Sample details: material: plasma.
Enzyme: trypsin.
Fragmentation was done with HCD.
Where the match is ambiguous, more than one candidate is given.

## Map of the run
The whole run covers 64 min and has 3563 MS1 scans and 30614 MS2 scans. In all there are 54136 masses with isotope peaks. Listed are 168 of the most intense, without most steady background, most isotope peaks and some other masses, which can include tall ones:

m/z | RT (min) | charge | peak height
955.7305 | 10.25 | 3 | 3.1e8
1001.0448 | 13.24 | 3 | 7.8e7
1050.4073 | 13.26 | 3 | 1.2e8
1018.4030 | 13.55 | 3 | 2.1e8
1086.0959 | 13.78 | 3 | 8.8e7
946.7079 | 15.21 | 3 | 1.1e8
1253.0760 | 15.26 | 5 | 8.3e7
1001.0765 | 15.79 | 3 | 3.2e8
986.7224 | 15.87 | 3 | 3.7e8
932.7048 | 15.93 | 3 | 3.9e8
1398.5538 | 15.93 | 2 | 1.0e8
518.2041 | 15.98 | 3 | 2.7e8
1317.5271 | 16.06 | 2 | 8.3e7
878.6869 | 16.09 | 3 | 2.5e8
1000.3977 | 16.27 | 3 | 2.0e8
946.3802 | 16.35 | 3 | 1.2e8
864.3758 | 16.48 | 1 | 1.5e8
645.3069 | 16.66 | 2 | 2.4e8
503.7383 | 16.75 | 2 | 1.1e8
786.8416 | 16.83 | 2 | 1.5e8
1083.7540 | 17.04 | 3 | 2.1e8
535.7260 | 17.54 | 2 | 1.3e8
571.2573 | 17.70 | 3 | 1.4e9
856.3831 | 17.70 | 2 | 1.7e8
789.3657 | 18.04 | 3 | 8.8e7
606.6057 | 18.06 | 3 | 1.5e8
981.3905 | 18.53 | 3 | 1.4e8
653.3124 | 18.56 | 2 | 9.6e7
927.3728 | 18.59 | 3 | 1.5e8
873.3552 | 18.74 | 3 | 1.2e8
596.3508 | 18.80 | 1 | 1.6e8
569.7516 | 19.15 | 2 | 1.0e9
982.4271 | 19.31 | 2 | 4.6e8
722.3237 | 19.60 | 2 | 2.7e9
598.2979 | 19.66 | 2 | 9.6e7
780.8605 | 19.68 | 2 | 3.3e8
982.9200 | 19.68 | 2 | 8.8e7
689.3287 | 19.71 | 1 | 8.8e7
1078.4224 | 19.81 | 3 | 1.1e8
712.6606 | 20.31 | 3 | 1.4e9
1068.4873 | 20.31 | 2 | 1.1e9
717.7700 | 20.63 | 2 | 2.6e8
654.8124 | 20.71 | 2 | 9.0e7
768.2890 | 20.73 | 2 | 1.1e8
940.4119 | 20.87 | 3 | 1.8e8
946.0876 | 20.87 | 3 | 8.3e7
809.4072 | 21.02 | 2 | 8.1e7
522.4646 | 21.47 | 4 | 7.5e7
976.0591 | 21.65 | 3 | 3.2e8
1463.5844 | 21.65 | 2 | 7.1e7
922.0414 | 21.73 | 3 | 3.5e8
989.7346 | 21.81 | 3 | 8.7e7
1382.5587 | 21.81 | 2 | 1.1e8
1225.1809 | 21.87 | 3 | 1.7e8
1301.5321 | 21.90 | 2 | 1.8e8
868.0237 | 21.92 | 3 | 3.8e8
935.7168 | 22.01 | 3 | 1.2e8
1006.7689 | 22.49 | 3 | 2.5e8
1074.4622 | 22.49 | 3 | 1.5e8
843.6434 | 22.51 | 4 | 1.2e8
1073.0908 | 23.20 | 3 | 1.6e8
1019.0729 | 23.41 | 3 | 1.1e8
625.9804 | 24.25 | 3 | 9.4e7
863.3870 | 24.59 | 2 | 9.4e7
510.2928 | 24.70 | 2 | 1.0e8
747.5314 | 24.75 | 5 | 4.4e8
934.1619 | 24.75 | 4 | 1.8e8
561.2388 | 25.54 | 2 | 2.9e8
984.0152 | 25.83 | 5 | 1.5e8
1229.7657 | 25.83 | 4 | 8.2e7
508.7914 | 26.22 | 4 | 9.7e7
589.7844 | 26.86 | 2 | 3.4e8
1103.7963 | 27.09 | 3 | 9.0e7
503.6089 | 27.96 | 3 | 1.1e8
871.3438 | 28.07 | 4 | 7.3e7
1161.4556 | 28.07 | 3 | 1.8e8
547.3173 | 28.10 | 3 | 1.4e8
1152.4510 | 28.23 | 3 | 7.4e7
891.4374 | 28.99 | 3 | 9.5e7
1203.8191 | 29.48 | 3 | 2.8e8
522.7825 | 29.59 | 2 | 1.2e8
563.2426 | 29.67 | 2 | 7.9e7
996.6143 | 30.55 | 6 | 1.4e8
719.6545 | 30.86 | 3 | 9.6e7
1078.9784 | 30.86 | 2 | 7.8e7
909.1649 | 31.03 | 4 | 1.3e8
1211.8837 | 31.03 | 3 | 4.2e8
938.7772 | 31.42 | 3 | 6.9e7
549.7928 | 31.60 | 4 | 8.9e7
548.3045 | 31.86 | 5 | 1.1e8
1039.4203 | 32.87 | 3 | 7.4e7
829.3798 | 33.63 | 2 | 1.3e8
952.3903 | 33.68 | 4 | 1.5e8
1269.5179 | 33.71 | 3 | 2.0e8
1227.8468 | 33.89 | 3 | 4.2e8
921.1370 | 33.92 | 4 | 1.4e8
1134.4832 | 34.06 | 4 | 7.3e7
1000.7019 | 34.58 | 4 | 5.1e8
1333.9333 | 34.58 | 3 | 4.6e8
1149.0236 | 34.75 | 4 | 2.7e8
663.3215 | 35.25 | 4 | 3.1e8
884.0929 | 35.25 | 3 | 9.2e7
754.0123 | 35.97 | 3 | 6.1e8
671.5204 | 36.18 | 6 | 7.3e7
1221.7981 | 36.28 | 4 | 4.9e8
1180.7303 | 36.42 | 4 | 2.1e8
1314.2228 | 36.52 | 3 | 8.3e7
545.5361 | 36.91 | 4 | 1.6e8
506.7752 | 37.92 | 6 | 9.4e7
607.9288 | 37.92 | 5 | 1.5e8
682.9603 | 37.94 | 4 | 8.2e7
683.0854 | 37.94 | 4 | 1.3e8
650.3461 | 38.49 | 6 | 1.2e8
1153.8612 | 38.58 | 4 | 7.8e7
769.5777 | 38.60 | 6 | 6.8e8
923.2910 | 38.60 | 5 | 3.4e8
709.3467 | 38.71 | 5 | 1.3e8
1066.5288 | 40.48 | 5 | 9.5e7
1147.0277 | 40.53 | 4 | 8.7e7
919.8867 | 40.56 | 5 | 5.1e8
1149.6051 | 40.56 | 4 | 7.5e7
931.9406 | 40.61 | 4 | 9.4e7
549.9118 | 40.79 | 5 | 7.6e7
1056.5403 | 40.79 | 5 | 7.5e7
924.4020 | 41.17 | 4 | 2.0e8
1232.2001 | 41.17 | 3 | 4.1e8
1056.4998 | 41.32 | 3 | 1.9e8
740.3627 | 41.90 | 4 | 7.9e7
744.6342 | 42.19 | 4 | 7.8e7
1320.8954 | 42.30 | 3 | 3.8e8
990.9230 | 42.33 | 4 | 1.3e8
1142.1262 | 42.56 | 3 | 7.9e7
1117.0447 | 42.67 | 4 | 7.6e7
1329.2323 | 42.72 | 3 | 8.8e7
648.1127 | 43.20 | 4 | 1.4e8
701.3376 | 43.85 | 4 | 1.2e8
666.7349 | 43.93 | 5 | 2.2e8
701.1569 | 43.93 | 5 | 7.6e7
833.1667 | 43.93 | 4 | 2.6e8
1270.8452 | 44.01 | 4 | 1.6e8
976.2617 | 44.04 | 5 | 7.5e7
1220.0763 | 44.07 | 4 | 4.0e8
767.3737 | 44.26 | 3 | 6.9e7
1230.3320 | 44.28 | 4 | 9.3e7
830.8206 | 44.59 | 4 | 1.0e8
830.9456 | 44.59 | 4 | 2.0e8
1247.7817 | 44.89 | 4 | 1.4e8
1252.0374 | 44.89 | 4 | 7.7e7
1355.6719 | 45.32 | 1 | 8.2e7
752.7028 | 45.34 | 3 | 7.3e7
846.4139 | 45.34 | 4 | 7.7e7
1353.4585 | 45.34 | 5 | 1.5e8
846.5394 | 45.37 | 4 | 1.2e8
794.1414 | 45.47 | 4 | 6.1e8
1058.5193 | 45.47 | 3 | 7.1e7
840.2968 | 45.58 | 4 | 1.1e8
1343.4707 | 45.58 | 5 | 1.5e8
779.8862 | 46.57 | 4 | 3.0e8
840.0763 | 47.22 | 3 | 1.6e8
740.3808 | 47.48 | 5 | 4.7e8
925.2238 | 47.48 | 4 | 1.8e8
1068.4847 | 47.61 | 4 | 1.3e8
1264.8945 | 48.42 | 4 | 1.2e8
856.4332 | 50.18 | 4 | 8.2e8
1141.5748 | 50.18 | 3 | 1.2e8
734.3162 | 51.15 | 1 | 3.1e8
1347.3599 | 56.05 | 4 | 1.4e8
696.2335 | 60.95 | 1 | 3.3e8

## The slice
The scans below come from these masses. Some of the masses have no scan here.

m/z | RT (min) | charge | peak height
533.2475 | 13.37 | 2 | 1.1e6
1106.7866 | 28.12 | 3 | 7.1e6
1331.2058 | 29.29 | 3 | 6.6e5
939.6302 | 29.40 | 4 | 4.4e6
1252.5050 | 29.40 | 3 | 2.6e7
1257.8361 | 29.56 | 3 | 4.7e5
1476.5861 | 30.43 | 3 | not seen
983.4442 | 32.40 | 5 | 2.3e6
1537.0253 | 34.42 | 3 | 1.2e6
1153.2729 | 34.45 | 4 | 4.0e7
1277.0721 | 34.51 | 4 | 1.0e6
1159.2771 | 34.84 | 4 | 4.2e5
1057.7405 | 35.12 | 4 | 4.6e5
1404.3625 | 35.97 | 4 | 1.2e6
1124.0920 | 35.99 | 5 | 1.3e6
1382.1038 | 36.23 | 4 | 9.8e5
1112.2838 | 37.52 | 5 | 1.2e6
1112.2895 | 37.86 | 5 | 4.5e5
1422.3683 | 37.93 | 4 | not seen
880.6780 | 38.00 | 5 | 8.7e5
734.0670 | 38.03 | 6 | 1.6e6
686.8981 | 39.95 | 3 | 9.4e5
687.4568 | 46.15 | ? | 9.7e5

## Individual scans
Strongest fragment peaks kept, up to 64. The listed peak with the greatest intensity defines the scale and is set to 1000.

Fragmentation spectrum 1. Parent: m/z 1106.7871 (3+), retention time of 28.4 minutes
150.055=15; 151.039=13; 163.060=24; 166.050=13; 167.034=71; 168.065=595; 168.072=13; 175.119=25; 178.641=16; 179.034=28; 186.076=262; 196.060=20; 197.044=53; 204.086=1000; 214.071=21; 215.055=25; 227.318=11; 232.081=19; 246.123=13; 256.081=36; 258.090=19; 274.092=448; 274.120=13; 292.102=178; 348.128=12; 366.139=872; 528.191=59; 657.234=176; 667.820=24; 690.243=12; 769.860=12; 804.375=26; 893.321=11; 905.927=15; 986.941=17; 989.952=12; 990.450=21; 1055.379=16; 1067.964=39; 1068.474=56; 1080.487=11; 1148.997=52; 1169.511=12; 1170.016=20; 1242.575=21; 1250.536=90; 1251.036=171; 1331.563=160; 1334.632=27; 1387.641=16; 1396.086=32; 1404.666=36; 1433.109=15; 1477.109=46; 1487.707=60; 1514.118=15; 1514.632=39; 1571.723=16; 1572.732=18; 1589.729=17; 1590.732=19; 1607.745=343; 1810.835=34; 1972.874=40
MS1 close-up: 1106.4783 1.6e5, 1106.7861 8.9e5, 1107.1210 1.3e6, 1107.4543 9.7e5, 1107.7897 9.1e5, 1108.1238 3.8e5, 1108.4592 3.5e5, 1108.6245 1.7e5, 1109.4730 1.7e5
Labelled peaks: no assignments
Sequence: unknown

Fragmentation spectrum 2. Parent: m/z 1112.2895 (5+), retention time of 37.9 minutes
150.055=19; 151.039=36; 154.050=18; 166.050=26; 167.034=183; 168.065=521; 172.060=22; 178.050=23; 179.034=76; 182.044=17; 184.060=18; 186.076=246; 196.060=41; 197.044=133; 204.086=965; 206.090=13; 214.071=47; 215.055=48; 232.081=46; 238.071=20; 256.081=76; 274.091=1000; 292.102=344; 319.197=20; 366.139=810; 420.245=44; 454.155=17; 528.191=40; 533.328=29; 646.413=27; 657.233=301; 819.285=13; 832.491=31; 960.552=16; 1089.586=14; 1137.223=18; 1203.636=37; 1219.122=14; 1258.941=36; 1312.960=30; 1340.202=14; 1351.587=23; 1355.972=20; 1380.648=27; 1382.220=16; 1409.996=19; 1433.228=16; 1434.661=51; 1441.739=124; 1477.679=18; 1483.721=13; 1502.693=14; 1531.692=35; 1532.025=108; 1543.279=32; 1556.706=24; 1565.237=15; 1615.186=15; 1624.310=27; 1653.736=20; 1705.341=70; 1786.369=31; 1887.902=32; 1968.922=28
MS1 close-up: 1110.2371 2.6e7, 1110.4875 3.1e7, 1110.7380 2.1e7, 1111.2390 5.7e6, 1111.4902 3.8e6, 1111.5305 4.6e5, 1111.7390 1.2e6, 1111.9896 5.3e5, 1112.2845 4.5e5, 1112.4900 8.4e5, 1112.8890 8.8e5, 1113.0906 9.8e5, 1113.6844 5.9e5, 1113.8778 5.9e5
Labelled peaks:
- 319.20: y3
- 420.25: y4
- 533.33: y5
- 646.41: y6
- 832.49: y7
- 960.55: y8
- 1089.59: y9
- 1203.64: y10
- 168.07: HexNAc-2H2O oxonium
- 186.08: HexNAc-H2O oxonium
- 204.09: HexNAc oxonium
- 274.09: NeuAc-H2O oxonium
- 292.10: NeuAc oxonium
- 366.14: HexHexNAc oxonium
- 528.19: Hex2HexNAc oxonium
- 657.23: HexHexNAcNeuAc oxonium
- 1137.22: Y4+++
- 1340.20: Y0++
- 1441.74: Y1++
- 1543.28: Y2++
- 1624.31: Y3++
- 1705.34: Y4++
- 1786.37: Y5++
Sequence: MVSHHNLTTGATLINEQWLLTTAK plus an N-glycan near 2878 Da; its composition is open - 90%

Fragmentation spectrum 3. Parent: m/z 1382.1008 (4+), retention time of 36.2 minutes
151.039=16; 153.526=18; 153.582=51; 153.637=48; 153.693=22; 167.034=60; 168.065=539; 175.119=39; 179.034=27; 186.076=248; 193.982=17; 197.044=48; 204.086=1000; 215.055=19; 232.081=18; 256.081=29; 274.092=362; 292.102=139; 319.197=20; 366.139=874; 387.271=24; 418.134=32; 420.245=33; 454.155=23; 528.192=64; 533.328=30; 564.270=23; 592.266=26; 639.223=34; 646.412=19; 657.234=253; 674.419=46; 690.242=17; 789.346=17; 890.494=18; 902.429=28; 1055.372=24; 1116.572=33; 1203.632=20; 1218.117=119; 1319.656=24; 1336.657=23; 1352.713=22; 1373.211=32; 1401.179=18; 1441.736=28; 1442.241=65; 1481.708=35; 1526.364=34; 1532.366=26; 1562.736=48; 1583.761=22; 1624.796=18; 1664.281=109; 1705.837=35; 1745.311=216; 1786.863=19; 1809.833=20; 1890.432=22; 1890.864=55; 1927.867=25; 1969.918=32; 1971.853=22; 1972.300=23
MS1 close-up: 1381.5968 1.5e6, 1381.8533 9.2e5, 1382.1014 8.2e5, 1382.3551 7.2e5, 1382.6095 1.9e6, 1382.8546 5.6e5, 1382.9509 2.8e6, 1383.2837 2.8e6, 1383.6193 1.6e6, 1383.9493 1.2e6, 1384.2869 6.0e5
Labelled peaks: no assignments
Sequence: unassigned

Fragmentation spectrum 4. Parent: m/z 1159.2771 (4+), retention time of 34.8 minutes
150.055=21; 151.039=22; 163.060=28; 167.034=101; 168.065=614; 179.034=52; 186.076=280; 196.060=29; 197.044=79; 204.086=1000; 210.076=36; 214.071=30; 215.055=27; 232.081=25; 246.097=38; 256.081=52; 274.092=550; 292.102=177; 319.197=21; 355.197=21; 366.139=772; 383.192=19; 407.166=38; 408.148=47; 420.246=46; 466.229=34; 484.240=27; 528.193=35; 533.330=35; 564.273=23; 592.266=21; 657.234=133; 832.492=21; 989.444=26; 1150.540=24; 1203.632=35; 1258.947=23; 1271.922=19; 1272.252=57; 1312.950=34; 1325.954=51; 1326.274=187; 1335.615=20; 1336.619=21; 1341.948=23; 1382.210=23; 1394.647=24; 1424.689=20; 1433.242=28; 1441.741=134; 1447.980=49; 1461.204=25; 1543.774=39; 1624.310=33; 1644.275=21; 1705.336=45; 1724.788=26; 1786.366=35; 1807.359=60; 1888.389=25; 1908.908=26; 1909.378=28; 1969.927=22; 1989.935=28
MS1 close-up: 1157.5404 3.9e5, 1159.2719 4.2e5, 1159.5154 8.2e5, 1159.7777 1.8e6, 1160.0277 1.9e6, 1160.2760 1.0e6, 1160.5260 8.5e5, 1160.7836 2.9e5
Labelled peaks:
- 319.20: y3
- 420.25: y4
- 533.33: y5
- 832.49: y7
- 1203.63: y10
- 592.27: b5
- 564.27: a5
- 168.07: HexNAc-2H2O oxonium
- 186.08: HexNAc-H2O oxonium
- 204.09: HexNAc oxonium
- 274.09: NeuAc-H2O oxonium
- 292.10: NeuAc oxonium
- 366.14: HexHexNAc oxonium
- 528.19: Hex2HexNAc oxonium
- 657.23: HexHexNAcNeuAc oxonium
- 1441.74: Y1++
- 1624.31: Y3++
- 1705.34: Y4++
- 1786.37: Y5++
Sequence: MVSHHN[Glycan:HexNAc5Hex4NeuAc1]LTTGATLINEQWLLTTAK - 90%

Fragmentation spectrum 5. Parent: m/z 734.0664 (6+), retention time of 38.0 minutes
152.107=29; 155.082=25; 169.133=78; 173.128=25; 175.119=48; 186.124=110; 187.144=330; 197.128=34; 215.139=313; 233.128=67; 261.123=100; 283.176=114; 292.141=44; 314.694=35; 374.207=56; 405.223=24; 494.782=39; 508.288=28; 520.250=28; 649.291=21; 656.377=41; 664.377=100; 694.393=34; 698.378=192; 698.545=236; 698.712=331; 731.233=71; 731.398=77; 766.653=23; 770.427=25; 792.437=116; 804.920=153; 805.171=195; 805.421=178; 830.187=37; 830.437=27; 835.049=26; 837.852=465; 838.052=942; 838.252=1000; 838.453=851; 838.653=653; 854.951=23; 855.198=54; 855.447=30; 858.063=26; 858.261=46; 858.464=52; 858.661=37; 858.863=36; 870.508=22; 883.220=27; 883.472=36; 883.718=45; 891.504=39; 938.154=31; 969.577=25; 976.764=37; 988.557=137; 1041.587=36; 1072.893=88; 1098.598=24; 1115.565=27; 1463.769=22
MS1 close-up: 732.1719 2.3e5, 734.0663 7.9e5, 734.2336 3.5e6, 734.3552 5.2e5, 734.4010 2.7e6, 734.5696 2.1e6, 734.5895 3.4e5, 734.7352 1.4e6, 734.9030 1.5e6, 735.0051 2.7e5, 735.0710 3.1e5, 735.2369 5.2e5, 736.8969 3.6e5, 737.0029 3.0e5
Labelled peaks:
- 175.12: y1
- 508.29: y4
- 664.38: y6
- 792.44: y7
- 891.50: y8
- 988.56: y9
- 494.78: y9++
- 694.39: y18+++
- 1098.60: y19++
- 770.43: y20+++
- 938.15: y24+++
- 1072.89: y28+++
- 698.38: y37^6
- 215.14: b2
- 870.51: b8
- 197.13: b2-H2O
- 187.14: a2
- 731.23: parent-NH3^6
- 698.55: y37^6 isotope
- 698.71: y37^6 2nd isotope
- 731.40: parent-NH3^6 isotope
Sequence: ITPGKPYILTVPGHLDEMQLDIQARYIYGKPVQGVAYVR - 90%

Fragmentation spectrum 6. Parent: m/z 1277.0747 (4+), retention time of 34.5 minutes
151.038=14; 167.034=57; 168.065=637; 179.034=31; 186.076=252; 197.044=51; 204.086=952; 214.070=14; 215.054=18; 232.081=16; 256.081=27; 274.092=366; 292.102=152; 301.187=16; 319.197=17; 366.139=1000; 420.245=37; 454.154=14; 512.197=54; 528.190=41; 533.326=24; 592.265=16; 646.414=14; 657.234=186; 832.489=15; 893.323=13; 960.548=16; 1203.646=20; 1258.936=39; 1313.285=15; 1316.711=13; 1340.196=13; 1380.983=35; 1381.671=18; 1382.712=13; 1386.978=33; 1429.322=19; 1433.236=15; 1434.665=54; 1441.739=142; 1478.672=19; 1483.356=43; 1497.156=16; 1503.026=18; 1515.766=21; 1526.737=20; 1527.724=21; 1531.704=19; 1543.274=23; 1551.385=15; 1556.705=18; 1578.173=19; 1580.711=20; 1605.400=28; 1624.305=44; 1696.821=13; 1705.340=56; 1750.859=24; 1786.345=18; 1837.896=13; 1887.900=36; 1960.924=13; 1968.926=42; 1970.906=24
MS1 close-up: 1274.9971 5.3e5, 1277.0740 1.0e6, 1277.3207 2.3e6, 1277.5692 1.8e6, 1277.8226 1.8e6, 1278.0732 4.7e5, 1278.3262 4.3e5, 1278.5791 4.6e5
Labelled peaks:
- 319.20: y3
- 420.25: y4
- 533.33: y5
- 646.41: y6
- 832.49: y7
- 960.55: y8
- 1203.65: y10
- 1316.71: y11
- 592.27: b5
- 301.19: y3-H2O
- 168.07: HexNAc-2H2O oxonium
- 186.08: HexNAc-H2O oxonium
- 204.09: HexNAc oxonium
- 274.09: NeuAc-H2O oxonium
- 292.10: NeuAc oxonium
- 366.14: HexHexNAc oxonium
- 512.20: HexHexNAcFuc oxonium
- 528.19: Hex2HexNAc oxonium
- 657.23: HexHexNAcNeuAc oxonium
- 1340.20: Y0++
- 1441.74: Y1++
- 1543.27: Y2++
- 1624.31: Y3++
- 1705.34: Y4++
- 1786.35: Y5++
Sequence: MVSHHN[Glycan:HexNAc5Hex6Fuc1NeuAc1]LTTGATLINEQWLLTTAK at M+1 - 90%

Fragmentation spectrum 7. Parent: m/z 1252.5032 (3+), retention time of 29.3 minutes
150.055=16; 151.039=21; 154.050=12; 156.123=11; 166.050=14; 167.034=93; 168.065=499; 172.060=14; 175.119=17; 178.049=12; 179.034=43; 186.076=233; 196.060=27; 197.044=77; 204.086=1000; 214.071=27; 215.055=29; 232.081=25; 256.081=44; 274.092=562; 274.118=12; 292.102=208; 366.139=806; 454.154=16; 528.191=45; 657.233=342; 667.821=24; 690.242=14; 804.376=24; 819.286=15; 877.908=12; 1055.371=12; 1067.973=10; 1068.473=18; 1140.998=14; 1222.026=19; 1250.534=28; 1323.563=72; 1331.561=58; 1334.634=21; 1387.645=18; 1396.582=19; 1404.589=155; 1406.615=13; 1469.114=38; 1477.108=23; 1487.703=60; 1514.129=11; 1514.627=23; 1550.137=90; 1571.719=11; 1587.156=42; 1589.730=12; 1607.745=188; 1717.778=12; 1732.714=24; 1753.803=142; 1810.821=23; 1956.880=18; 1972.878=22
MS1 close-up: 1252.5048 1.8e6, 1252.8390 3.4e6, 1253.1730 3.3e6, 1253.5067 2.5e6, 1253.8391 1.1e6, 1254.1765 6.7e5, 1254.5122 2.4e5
Labelled peaks: no assignments
Sequence: no confident match

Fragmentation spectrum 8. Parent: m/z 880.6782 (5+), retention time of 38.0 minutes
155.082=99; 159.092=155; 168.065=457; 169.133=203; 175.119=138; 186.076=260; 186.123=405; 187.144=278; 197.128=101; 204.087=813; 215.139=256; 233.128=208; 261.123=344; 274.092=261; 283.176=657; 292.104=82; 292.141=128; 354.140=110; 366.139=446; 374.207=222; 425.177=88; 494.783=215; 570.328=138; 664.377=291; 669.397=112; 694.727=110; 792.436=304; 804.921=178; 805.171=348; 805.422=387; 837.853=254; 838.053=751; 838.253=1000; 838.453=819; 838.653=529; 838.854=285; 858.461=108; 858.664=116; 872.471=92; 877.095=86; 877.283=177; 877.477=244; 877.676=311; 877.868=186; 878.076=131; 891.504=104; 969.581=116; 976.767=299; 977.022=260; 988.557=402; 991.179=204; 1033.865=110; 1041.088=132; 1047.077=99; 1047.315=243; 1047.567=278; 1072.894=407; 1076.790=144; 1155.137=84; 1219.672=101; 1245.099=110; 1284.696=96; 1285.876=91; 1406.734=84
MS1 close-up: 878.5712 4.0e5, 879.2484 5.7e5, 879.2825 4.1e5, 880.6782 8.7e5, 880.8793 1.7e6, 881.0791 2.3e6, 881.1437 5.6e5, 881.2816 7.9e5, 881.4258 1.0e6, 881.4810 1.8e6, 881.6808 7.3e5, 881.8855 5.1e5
The same neutral mass as scan 5, at another charge and at about the same time. Shared peaks include scan 5's b2, y1, y6, y7, y8, y9, y9++ and y28+++.
Labelled peaks:
- 175.12: y1
- 664.38: y6
- 792.44: y7
- 891.50: y8
- 988.56: y9
- 494.78: y9++
- 1041.09: y18++
- 1155.14: y20++
- 1284.70: y22++
- 1406.73: y24++
- 1072.89: y28+++
- 837.85: y37^5
- 215.14: b2
- 669.40: b13++
- 197.13: b2-H2O
- 187.14: a2
- 838.05: y37^5 isotope
- 838.25: y37^5 2nd isotope
- 838.45: y37^5 3rd isotope
Sequence: ITPGKPYILTVPGHLDEMQLDIQARYIYGKPVQGVAYVR - 90%

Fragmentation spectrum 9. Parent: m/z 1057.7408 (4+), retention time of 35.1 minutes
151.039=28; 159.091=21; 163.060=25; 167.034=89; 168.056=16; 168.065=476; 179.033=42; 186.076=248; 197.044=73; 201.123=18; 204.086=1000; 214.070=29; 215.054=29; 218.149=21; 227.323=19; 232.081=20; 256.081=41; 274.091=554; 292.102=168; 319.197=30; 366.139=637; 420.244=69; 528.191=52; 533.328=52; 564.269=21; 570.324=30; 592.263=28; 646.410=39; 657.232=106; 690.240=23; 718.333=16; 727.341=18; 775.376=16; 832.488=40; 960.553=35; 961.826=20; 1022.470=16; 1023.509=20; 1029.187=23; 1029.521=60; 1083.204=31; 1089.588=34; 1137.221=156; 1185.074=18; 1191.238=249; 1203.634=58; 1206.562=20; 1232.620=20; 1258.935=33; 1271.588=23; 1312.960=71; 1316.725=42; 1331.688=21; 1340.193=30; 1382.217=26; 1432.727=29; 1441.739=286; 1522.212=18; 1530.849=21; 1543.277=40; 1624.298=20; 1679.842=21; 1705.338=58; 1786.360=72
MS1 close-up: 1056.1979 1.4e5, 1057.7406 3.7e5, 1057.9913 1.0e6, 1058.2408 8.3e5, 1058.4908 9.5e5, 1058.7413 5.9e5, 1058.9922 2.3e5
Labelled peaks:
- 218.15: y2
- 319.20: y3
- 420.24: y4
- 533.33: y5
- 646.41: y6
- 832.49: y7
- 960.55: y8
- 1089.59: y9
- 1203.63: y10
- 1316.73: y11
- 1530.85: y13
- 592.26: b5
- 201.12: y2-NH3
- 564.27: a5
- 168.07: HexNAc-2H2O oxonium
- 186.08: HexNAc-H2O oxonium
- 204.09: HexNAc oxonium
- 274.09: NeuAc-H2O oxonium
- 292.10: NeuAc oxonium
- 366.14: HexHexNAc oxonium
- 528.19: Hex2HexNAc oxonium
- 657.23: HexHexNAcNeuAc oxonium
- 1029.19: Y2+++
- 1083.20: Y3+++
- 1137.22: Y4+++
- 1191.24: Y5+++
- 1340.19: Y0++
- 1441.74: Y1++
- 1543.28: Y2++
- 1624.30: Y3++
- 1705.34: Y4++
- 1786.36: Y5++
- 159.09: immonium W
- 1029.52: Y2+++ isotope
Sequence: MVSHHN[Glycan:HexNAc3Hex4NeuAc1]LTTGATLINEQWLLTTAK - 90%

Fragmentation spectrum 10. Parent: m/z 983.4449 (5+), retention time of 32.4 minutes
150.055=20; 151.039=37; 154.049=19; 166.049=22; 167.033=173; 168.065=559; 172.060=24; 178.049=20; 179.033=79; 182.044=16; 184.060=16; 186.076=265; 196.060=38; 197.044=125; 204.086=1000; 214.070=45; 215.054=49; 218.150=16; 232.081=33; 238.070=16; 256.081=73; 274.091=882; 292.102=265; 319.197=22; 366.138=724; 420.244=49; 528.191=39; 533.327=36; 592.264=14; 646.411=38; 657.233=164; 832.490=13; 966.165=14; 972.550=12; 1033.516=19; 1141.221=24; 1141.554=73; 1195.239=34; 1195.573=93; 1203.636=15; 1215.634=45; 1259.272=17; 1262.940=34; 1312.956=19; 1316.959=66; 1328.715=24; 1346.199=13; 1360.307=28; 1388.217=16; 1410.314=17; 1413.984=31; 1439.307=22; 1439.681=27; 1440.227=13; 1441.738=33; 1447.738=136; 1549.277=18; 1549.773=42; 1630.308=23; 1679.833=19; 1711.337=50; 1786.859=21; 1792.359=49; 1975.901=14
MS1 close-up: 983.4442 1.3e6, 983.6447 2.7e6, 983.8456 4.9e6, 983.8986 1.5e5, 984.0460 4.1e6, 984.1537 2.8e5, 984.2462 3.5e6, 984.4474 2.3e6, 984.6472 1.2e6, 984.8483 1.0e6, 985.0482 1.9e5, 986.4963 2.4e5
Labelled peaks: no assignments
Sequence: no peptide assigned

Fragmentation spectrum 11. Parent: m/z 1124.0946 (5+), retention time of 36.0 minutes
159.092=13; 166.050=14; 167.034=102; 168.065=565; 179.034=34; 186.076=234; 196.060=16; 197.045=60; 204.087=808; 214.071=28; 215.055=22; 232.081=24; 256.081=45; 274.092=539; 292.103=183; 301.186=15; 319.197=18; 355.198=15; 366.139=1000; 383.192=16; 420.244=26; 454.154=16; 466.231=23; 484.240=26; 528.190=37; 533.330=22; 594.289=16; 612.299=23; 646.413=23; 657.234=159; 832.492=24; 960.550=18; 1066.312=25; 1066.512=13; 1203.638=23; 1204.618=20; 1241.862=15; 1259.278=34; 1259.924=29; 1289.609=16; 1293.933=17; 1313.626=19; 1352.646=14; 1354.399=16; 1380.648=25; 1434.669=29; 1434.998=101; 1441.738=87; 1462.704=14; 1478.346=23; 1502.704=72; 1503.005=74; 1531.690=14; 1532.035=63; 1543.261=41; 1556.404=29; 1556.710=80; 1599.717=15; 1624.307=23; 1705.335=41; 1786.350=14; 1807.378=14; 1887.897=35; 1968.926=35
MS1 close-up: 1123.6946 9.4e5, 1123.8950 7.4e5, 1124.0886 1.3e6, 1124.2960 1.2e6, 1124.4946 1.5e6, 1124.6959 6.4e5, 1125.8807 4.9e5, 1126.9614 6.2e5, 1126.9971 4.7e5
Labelled peaks:
- 319.20: y3
- 420.24: y4
- 533.33: y5
- 646.41: y6
- 832.49: y7
- 960.55: y8
- 1203.64: y10
- 301.19: y3-H2O
- 168.07: HexNAc-2H2O oxonium
- 186.08: HexNAc-H2O oxonium
- 204.09: HexNAc oxonium
- 274.09: NeuAc-H2O oxonium
- 292.10: NeuAc oxonium
- 366.14: HexHexNAc oxonium
- 528.19: Hex2HexNAc oxonium
- 657.23: HexHexNAcNeuAc oxonium
- 1441.74: Y1++
- 1624.31: Y3++
- 1705.34: Y4++
- 1786.35: Y5++
- 159.09: immonium W
Sequence: MVSHHN[Glycan:HexNAc6Hex7NeuAc2]LTTGATLINEQWLLTTAK at M+2 - 90%

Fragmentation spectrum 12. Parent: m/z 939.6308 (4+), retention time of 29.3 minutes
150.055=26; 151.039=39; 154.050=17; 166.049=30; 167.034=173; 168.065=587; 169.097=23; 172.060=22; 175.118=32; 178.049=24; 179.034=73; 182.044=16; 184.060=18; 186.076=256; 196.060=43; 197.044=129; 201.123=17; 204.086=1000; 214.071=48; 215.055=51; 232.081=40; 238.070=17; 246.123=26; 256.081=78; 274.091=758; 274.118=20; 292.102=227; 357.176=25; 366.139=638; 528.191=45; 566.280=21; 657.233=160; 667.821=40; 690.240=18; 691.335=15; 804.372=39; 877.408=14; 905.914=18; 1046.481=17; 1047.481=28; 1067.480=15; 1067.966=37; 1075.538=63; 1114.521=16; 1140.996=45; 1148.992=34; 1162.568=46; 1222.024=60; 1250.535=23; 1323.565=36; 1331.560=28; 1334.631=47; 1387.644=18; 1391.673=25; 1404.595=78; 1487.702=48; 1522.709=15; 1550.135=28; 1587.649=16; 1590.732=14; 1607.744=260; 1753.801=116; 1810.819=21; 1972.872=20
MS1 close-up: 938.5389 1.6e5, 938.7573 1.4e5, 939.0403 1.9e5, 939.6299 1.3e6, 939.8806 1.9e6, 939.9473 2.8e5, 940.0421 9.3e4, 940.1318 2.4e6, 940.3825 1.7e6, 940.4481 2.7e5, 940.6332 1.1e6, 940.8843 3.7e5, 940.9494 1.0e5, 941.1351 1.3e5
Labelled peaks: no assignments
Sequence: unassigned

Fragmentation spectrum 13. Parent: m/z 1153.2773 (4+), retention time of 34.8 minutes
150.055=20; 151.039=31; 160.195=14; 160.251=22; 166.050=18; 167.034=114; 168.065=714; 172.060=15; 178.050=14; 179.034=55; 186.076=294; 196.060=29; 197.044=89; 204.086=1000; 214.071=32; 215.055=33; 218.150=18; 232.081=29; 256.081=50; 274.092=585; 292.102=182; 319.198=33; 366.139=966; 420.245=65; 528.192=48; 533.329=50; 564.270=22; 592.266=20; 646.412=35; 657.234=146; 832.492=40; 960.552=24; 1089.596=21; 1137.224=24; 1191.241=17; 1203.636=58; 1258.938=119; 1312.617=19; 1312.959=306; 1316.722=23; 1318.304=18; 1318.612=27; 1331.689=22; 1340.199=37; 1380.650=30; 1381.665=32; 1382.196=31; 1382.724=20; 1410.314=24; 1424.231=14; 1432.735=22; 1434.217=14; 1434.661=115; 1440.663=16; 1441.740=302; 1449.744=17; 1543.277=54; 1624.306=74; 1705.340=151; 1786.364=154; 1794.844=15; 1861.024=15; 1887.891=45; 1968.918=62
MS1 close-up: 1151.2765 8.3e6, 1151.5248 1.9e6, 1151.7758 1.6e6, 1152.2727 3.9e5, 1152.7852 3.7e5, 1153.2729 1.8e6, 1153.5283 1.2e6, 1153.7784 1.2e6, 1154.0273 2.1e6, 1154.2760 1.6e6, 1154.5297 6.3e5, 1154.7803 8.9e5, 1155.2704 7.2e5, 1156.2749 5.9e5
Labelled peaks:
- 218.15: y2
- 319.20: y3
- 420.25: y4
- 533.33: y5
- 646.41: y6
- 832.49: y7
- 960.55: y8
- 1089.60: y9
- 1203.64: y10
- 1316.72: y11
- 592.27: b5
- 564.27: a5
- 168.07: HexNAc-2H2O oxonium
- 186.08: HexNAc-H2O oxonium
- 204.09: HexNAc oxonium
- 366.14: HexHexNAc oxonium
- 528.19: Hex2HexNAc oxonium
- 1137.22: Y4+++
- 1191.24: Y5+++
- 1340.20: Y0++
- 1441.74: Y1++
- 1543.28: Y2++
- 1624.31: Y3++
- 1705.34: Y4++
- 1786.36: Y5++
Sequence: MVSHHNLTTGATLINEQWLLTTAK with an N-glycan of about 1931 Da, composition not settled - 90%

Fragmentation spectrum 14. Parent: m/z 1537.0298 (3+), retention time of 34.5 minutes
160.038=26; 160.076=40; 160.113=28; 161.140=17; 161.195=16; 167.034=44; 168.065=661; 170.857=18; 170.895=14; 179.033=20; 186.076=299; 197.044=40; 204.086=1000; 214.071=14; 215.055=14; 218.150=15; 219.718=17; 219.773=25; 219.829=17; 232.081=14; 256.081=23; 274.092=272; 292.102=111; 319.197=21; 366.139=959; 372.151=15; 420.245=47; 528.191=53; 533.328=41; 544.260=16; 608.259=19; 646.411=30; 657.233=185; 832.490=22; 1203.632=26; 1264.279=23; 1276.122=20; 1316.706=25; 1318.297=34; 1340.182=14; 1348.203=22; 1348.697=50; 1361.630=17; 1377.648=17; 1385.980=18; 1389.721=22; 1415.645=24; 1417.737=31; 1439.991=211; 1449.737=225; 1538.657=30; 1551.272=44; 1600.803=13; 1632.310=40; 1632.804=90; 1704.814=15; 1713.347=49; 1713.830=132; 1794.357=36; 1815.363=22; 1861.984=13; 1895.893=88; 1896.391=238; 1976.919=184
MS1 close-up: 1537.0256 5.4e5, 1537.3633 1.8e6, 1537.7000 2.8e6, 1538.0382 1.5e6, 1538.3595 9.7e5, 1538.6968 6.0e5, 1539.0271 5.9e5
Labelled peaks:
- 218.15: y2
- 319.20: y3
- 420.25: y4
- 533.33: y5
- 646.41: y6
- 832.49: y7
- 1203.63: y10
- 1316.71: y11
- 608.26: b5
- 544.26: b5-CH4SO
- 168.07: HexNAc-2H2O oxonium
- 186.08: HexNAc-H2O oxonium
- 204.09: HexNAc oxonium
- 274.09: NeuAc-H2O oxonium
- 292.10: NeuAc oxonium
- 366.14: HexHexNAc oxonium
- 528.19: Hex2HexNAc oxonium
- 657.23: HexHexNAcNeuAc oxonium
- 1348.20: Y0++
- 1449.74: Y1++
- 1551.27: Y2++
- 1632.31: Y3++
- 1794.36: Y5++
- 372.15: internal NEQ
- 1348.70: Y0++ isotope
- 1632.80: Y3++ isotope
Sequence: M[Oxidation]VSHHN[Glycan:HexNAc4Hex5NeuAc1]LTTGATLINEQWLLTTAK - 90%

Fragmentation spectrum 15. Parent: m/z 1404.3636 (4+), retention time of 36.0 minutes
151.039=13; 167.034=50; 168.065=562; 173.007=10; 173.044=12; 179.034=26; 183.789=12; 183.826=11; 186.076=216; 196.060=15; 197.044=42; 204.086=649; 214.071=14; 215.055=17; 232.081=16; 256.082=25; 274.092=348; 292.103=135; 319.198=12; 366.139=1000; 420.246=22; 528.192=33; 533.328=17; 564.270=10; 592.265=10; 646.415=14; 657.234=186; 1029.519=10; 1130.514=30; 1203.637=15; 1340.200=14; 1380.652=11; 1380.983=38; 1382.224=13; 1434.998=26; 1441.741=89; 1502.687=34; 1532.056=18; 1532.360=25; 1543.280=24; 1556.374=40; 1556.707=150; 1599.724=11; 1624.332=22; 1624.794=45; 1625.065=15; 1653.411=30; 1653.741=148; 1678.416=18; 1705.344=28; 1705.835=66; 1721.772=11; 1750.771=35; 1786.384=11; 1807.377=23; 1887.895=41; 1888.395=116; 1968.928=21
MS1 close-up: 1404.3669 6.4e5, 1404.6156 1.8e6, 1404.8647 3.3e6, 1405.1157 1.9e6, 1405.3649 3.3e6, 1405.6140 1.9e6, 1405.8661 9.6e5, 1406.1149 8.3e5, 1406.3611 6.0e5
Labelled peaks:
- 319.20: y3
- 420.25: y4
- 533.33: y5
- 646.42: y6
- 1203.64: y10
- 592.27: b5
- 564.27: a5
- 168.07: HexNAc-2H2O oxonium
- 186.08: HexNAc-H2O oxonium
- 204.09: HexNAc oxonium
- 274.09: NeuAc-H2O oxonium
- 292.10: NeuAc oxonium
- 366.14: HexHexNAc oxonium
- 528.19: Hex2HexNAc oxonium
- 657.23: HexHexNAcNeuAc oxonium
- 1340.20: Y0++
- 1441.74: Y1++
- 1543.28: Y2++
- 1705.34: Y4++
- 1705.84: Y4++ isotope
Sequence: MVSHHN[Glycan:HexNAc6Hex7NeuAc2]LTTGATLINEQWLLTTAK - 90%

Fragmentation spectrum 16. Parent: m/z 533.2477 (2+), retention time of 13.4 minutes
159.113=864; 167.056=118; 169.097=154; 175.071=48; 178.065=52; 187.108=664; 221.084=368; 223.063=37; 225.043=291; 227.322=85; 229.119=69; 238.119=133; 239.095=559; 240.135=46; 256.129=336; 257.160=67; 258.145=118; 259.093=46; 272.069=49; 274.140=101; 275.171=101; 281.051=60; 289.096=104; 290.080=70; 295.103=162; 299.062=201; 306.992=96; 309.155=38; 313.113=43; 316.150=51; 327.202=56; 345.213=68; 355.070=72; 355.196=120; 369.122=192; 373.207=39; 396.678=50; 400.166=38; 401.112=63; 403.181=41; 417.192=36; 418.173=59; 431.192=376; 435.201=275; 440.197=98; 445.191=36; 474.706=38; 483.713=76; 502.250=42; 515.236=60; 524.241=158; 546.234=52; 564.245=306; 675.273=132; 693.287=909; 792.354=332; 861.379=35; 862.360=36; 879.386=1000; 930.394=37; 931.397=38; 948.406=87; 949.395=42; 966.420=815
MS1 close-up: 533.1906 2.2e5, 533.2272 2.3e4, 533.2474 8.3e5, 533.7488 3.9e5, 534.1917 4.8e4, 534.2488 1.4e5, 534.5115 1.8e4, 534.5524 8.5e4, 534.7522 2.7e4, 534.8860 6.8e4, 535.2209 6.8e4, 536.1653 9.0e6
Labelled peaks:
- 275.17: y2
- 435.20: y3
- 564.25: y4
- 693.29: y5
- 792.35: y6
- 396.68: y6++
- 879.39: y7
- 440.20: y7++
- 966.42: y8
- 483.71: y8++
- 187.11: b2
- 274.14: b3
- 373.21: b4
- 502.25: b5
- 257.16: y2-H2O
- 258.15: y2-NH3
- 417.19: y3-H2O
- 418.17: y3-NH3
- 546.23: y4-H2O
- 675.27: y5-H2O
- 861.38: y7-H2O
- 862.36: y7-NH3
- 431.19: y7-H2O++
- 948.41: y8-H2O
- 949.40: y8-NH3
- 474.71: y8-H2O++
- 169.10: b2-H2O
- 256.13: b3-H2O
- 355.20: b4-H2O
- 159.11: a2
- 345.21: a4
- 524.24: parent-H2O++
- 175.07: internal SS
- 229.12: internal VE
- 259.09: internal EE
- 272.07: internal EC[Carbamidomethyl]-H2O
- 289.10: internal C[Carbamidomethyl]Q
- 290.08: internal EC[Carbamidomethyl]
- 316.15: internal SVE
- 403.18: internal SSVE
- 445.19: internal SVEE
Sequence: VSSVEEC[Carbamidomethyl]QK - 99%

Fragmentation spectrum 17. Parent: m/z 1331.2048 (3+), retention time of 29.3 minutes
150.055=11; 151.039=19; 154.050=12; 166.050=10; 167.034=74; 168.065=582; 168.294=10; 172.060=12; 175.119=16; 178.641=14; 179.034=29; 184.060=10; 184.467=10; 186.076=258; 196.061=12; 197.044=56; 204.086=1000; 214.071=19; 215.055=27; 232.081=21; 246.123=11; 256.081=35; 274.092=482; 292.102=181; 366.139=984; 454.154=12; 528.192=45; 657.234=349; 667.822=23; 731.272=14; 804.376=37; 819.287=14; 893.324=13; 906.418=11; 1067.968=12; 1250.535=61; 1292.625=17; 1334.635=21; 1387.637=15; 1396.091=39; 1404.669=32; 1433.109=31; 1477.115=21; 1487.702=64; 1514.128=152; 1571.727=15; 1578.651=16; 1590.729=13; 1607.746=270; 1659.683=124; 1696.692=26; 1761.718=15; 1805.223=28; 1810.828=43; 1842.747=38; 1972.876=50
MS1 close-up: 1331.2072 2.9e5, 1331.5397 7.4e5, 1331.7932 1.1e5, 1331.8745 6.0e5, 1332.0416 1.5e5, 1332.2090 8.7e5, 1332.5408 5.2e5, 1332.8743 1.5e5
Labelled peaks: no assignments
Sequence: no peptide assigned

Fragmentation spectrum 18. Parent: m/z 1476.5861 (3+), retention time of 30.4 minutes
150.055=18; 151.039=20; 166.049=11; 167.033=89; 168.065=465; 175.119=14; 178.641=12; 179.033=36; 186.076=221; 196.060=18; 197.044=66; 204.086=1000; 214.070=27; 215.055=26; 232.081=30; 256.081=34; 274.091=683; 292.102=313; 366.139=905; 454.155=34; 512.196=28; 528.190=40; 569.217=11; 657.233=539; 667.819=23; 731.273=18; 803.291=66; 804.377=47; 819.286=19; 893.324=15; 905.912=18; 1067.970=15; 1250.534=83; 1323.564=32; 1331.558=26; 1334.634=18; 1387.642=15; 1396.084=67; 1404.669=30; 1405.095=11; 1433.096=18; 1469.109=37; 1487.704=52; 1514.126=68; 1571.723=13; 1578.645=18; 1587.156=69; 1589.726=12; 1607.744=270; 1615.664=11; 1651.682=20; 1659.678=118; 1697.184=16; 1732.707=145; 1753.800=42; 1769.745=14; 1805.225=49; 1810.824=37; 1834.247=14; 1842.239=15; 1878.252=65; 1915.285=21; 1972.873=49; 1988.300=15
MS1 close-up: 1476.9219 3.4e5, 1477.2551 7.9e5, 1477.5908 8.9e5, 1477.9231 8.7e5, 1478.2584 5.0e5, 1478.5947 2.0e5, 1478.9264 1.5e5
Labelled peaks: no assignments
Sequence: no confident match

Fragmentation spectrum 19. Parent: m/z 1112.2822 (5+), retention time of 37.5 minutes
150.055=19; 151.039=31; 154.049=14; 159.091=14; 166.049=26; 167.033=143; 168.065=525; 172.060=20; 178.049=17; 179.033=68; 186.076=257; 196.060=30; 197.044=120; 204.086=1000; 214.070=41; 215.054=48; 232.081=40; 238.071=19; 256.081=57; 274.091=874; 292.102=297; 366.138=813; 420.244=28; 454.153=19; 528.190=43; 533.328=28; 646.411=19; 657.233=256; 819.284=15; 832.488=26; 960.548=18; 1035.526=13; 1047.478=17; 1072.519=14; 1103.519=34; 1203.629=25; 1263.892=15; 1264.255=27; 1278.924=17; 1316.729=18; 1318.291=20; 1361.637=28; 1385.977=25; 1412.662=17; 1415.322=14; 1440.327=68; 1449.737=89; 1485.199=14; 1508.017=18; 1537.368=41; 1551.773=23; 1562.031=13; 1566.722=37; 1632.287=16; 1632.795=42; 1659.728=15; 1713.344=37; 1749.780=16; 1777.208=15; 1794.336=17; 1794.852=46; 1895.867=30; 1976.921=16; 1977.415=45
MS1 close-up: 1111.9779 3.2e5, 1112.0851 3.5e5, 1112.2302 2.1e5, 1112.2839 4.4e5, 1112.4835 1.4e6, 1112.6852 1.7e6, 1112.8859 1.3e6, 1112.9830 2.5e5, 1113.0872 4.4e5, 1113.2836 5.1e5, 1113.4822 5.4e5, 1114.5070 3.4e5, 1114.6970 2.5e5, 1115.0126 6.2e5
Labelled peaks:
- 420.24: y4
- 533.33: y5
- 646.41: y6
- 832.49: y7
- 960.55: y8
- 1203.63: y10
- 168.07: HexNAc-2H2O oxonium
- 186.08: HexNAc-H2O oxonium
- 204.09: HexNAc oxonium
- 274.09: NeuAc-H2O oxonium
- 292.10: NeuAc oxonium
- 366.14: HexHexNAc oxonium
- 528.19: Hex2HexNAc oxonium
- 657.23: HexHexNAcNeuAc oxonium
- 1449.74: Y1++
- 1632.29: Y3++
- 1794.34: Y5++
- 159.09: immonium W
- 1632.80: Y3++ isotope
- 1794.85: Y5++ isotope
Sequence: M[Oxidation]VSHHN[Glycan:HexNAc5Hex6NeuAc3]LTTGATLINEQWLLTTAK at M+1 - 90%

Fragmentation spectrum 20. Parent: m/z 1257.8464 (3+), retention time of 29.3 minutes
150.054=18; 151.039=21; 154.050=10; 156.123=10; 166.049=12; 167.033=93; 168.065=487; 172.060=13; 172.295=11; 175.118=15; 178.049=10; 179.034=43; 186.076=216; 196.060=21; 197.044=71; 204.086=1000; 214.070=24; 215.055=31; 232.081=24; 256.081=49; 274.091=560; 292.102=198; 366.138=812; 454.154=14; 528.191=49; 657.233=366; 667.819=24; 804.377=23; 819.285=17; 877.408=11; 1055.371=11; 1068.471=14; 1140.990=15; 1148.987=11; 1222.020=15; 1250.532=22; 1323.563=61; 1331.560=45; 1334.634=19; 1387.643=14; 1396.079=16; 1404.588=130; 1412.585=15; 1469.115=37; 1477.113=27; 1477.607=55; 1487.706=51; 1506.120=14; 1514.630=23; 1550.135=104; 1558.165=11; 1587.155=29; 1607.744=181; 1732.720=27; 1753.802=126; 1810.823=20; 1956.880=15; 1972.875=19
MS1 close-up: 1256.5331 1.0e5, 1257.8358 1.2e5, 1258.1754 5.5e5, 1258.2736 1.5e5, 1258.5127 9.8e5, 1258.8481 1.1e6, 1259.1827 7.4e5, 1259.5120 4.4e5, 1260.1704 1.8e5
Labelled peaks: no assignments
Sequence: no reliable match

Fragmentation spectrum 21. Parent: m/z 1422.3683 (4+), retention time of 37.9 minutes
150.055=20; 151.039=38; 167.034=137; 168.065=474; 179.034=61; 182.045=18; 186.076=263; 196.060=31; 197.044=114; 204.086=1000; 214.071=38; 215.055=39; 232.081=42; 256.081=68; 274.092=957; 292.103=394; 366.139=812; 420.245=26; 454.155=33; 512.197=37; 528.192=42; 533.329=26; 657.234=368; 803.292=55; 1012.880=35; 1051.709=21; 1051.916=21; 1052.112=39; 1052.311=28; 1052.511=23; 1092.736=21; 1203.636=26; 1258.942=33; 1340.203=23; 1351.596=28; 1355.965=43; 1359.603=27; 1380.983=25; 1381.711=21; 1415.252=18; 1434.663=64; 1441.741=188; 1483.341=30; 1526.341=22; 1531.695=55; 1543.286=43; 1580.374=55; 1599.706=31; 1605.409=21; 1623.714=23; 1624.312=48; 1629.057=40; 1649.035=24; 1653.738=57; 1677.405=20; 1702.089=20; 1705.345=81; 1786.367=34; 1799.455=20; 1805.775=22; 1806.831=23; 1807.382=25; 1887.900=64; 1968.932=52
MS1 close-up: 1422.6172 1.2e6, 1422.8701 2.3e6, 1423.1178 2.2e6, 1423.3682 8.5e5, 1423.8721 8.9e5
Labelled peaks: no assignments
Sequence: unknown

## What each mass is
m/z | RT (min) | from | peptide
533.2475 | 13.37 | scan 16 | VSSVEEC[Carbamidomethyl]QK
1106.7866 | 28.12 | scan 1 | unknown
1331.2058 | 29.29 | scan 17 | unknown
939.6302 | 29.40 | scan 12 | unknown
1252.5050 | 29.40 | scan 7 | unknown
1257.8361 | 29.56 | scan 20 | unknown
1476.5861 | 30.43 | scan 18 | unknown
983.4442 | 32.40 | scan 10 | unknown
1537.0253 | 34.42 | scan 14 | M[Oxidation]VSHHN[Glycan:HexNAc4Hex5NeuAc1]LTTGATLINEQWLLTTAK
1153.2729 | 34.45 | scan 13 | MVSHHNLTTGATLINEQWLLTTAK, glycosylated (about 1931 Da of glycan, composition uncertain)
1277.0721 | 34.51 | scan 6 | MVSHHN[Glycan:HexNAc5Hex6Fuc1NeuAc1]LTTGATLINEQWLLTTAK at M+1
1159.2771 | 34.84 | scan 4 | MVSHHN[Glycan:HexNAc5Hex4NeuAc1]LTTGATLINEQWLLTTAK
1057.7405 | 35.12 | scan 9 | MVSHHN[Glycan:HexNAc3Hex4NeuAc1]LTTGATLINEQWLLTTAK
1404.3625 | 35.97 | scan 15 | MVSHHN[Glycan:HexNAc6Hex7NeuAc2]LTTGATLINEQWLLTTAK
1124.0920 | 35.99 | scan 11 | MVSHHN[Glycan:HexNAc6Hex7NeuAc2]LTTGATLINEQWLLTTAK at M+2
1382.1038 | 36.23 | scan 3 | unknown
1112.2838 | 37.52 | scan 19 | M[Oxidation]VSHHN[Glycan:HexNAc5Hex6NeuAc3]LTTGATLINEQWLLTTAK at M+1
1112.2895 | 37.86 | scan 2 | MVSHHNLTTGATLINEQWLLTTAK with an N-glycan of about 2878 Da, composition not settled
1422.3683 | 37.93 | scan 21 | unknown
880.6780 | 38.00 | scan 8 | ITPGKPYILTVPGHLDEMQLDIQARYIYGKPVQGVAYVR
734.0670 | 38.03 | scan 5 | ITPGKPYILTVPGHLDEMQLDIQARYIYGKPVQGVAYVR
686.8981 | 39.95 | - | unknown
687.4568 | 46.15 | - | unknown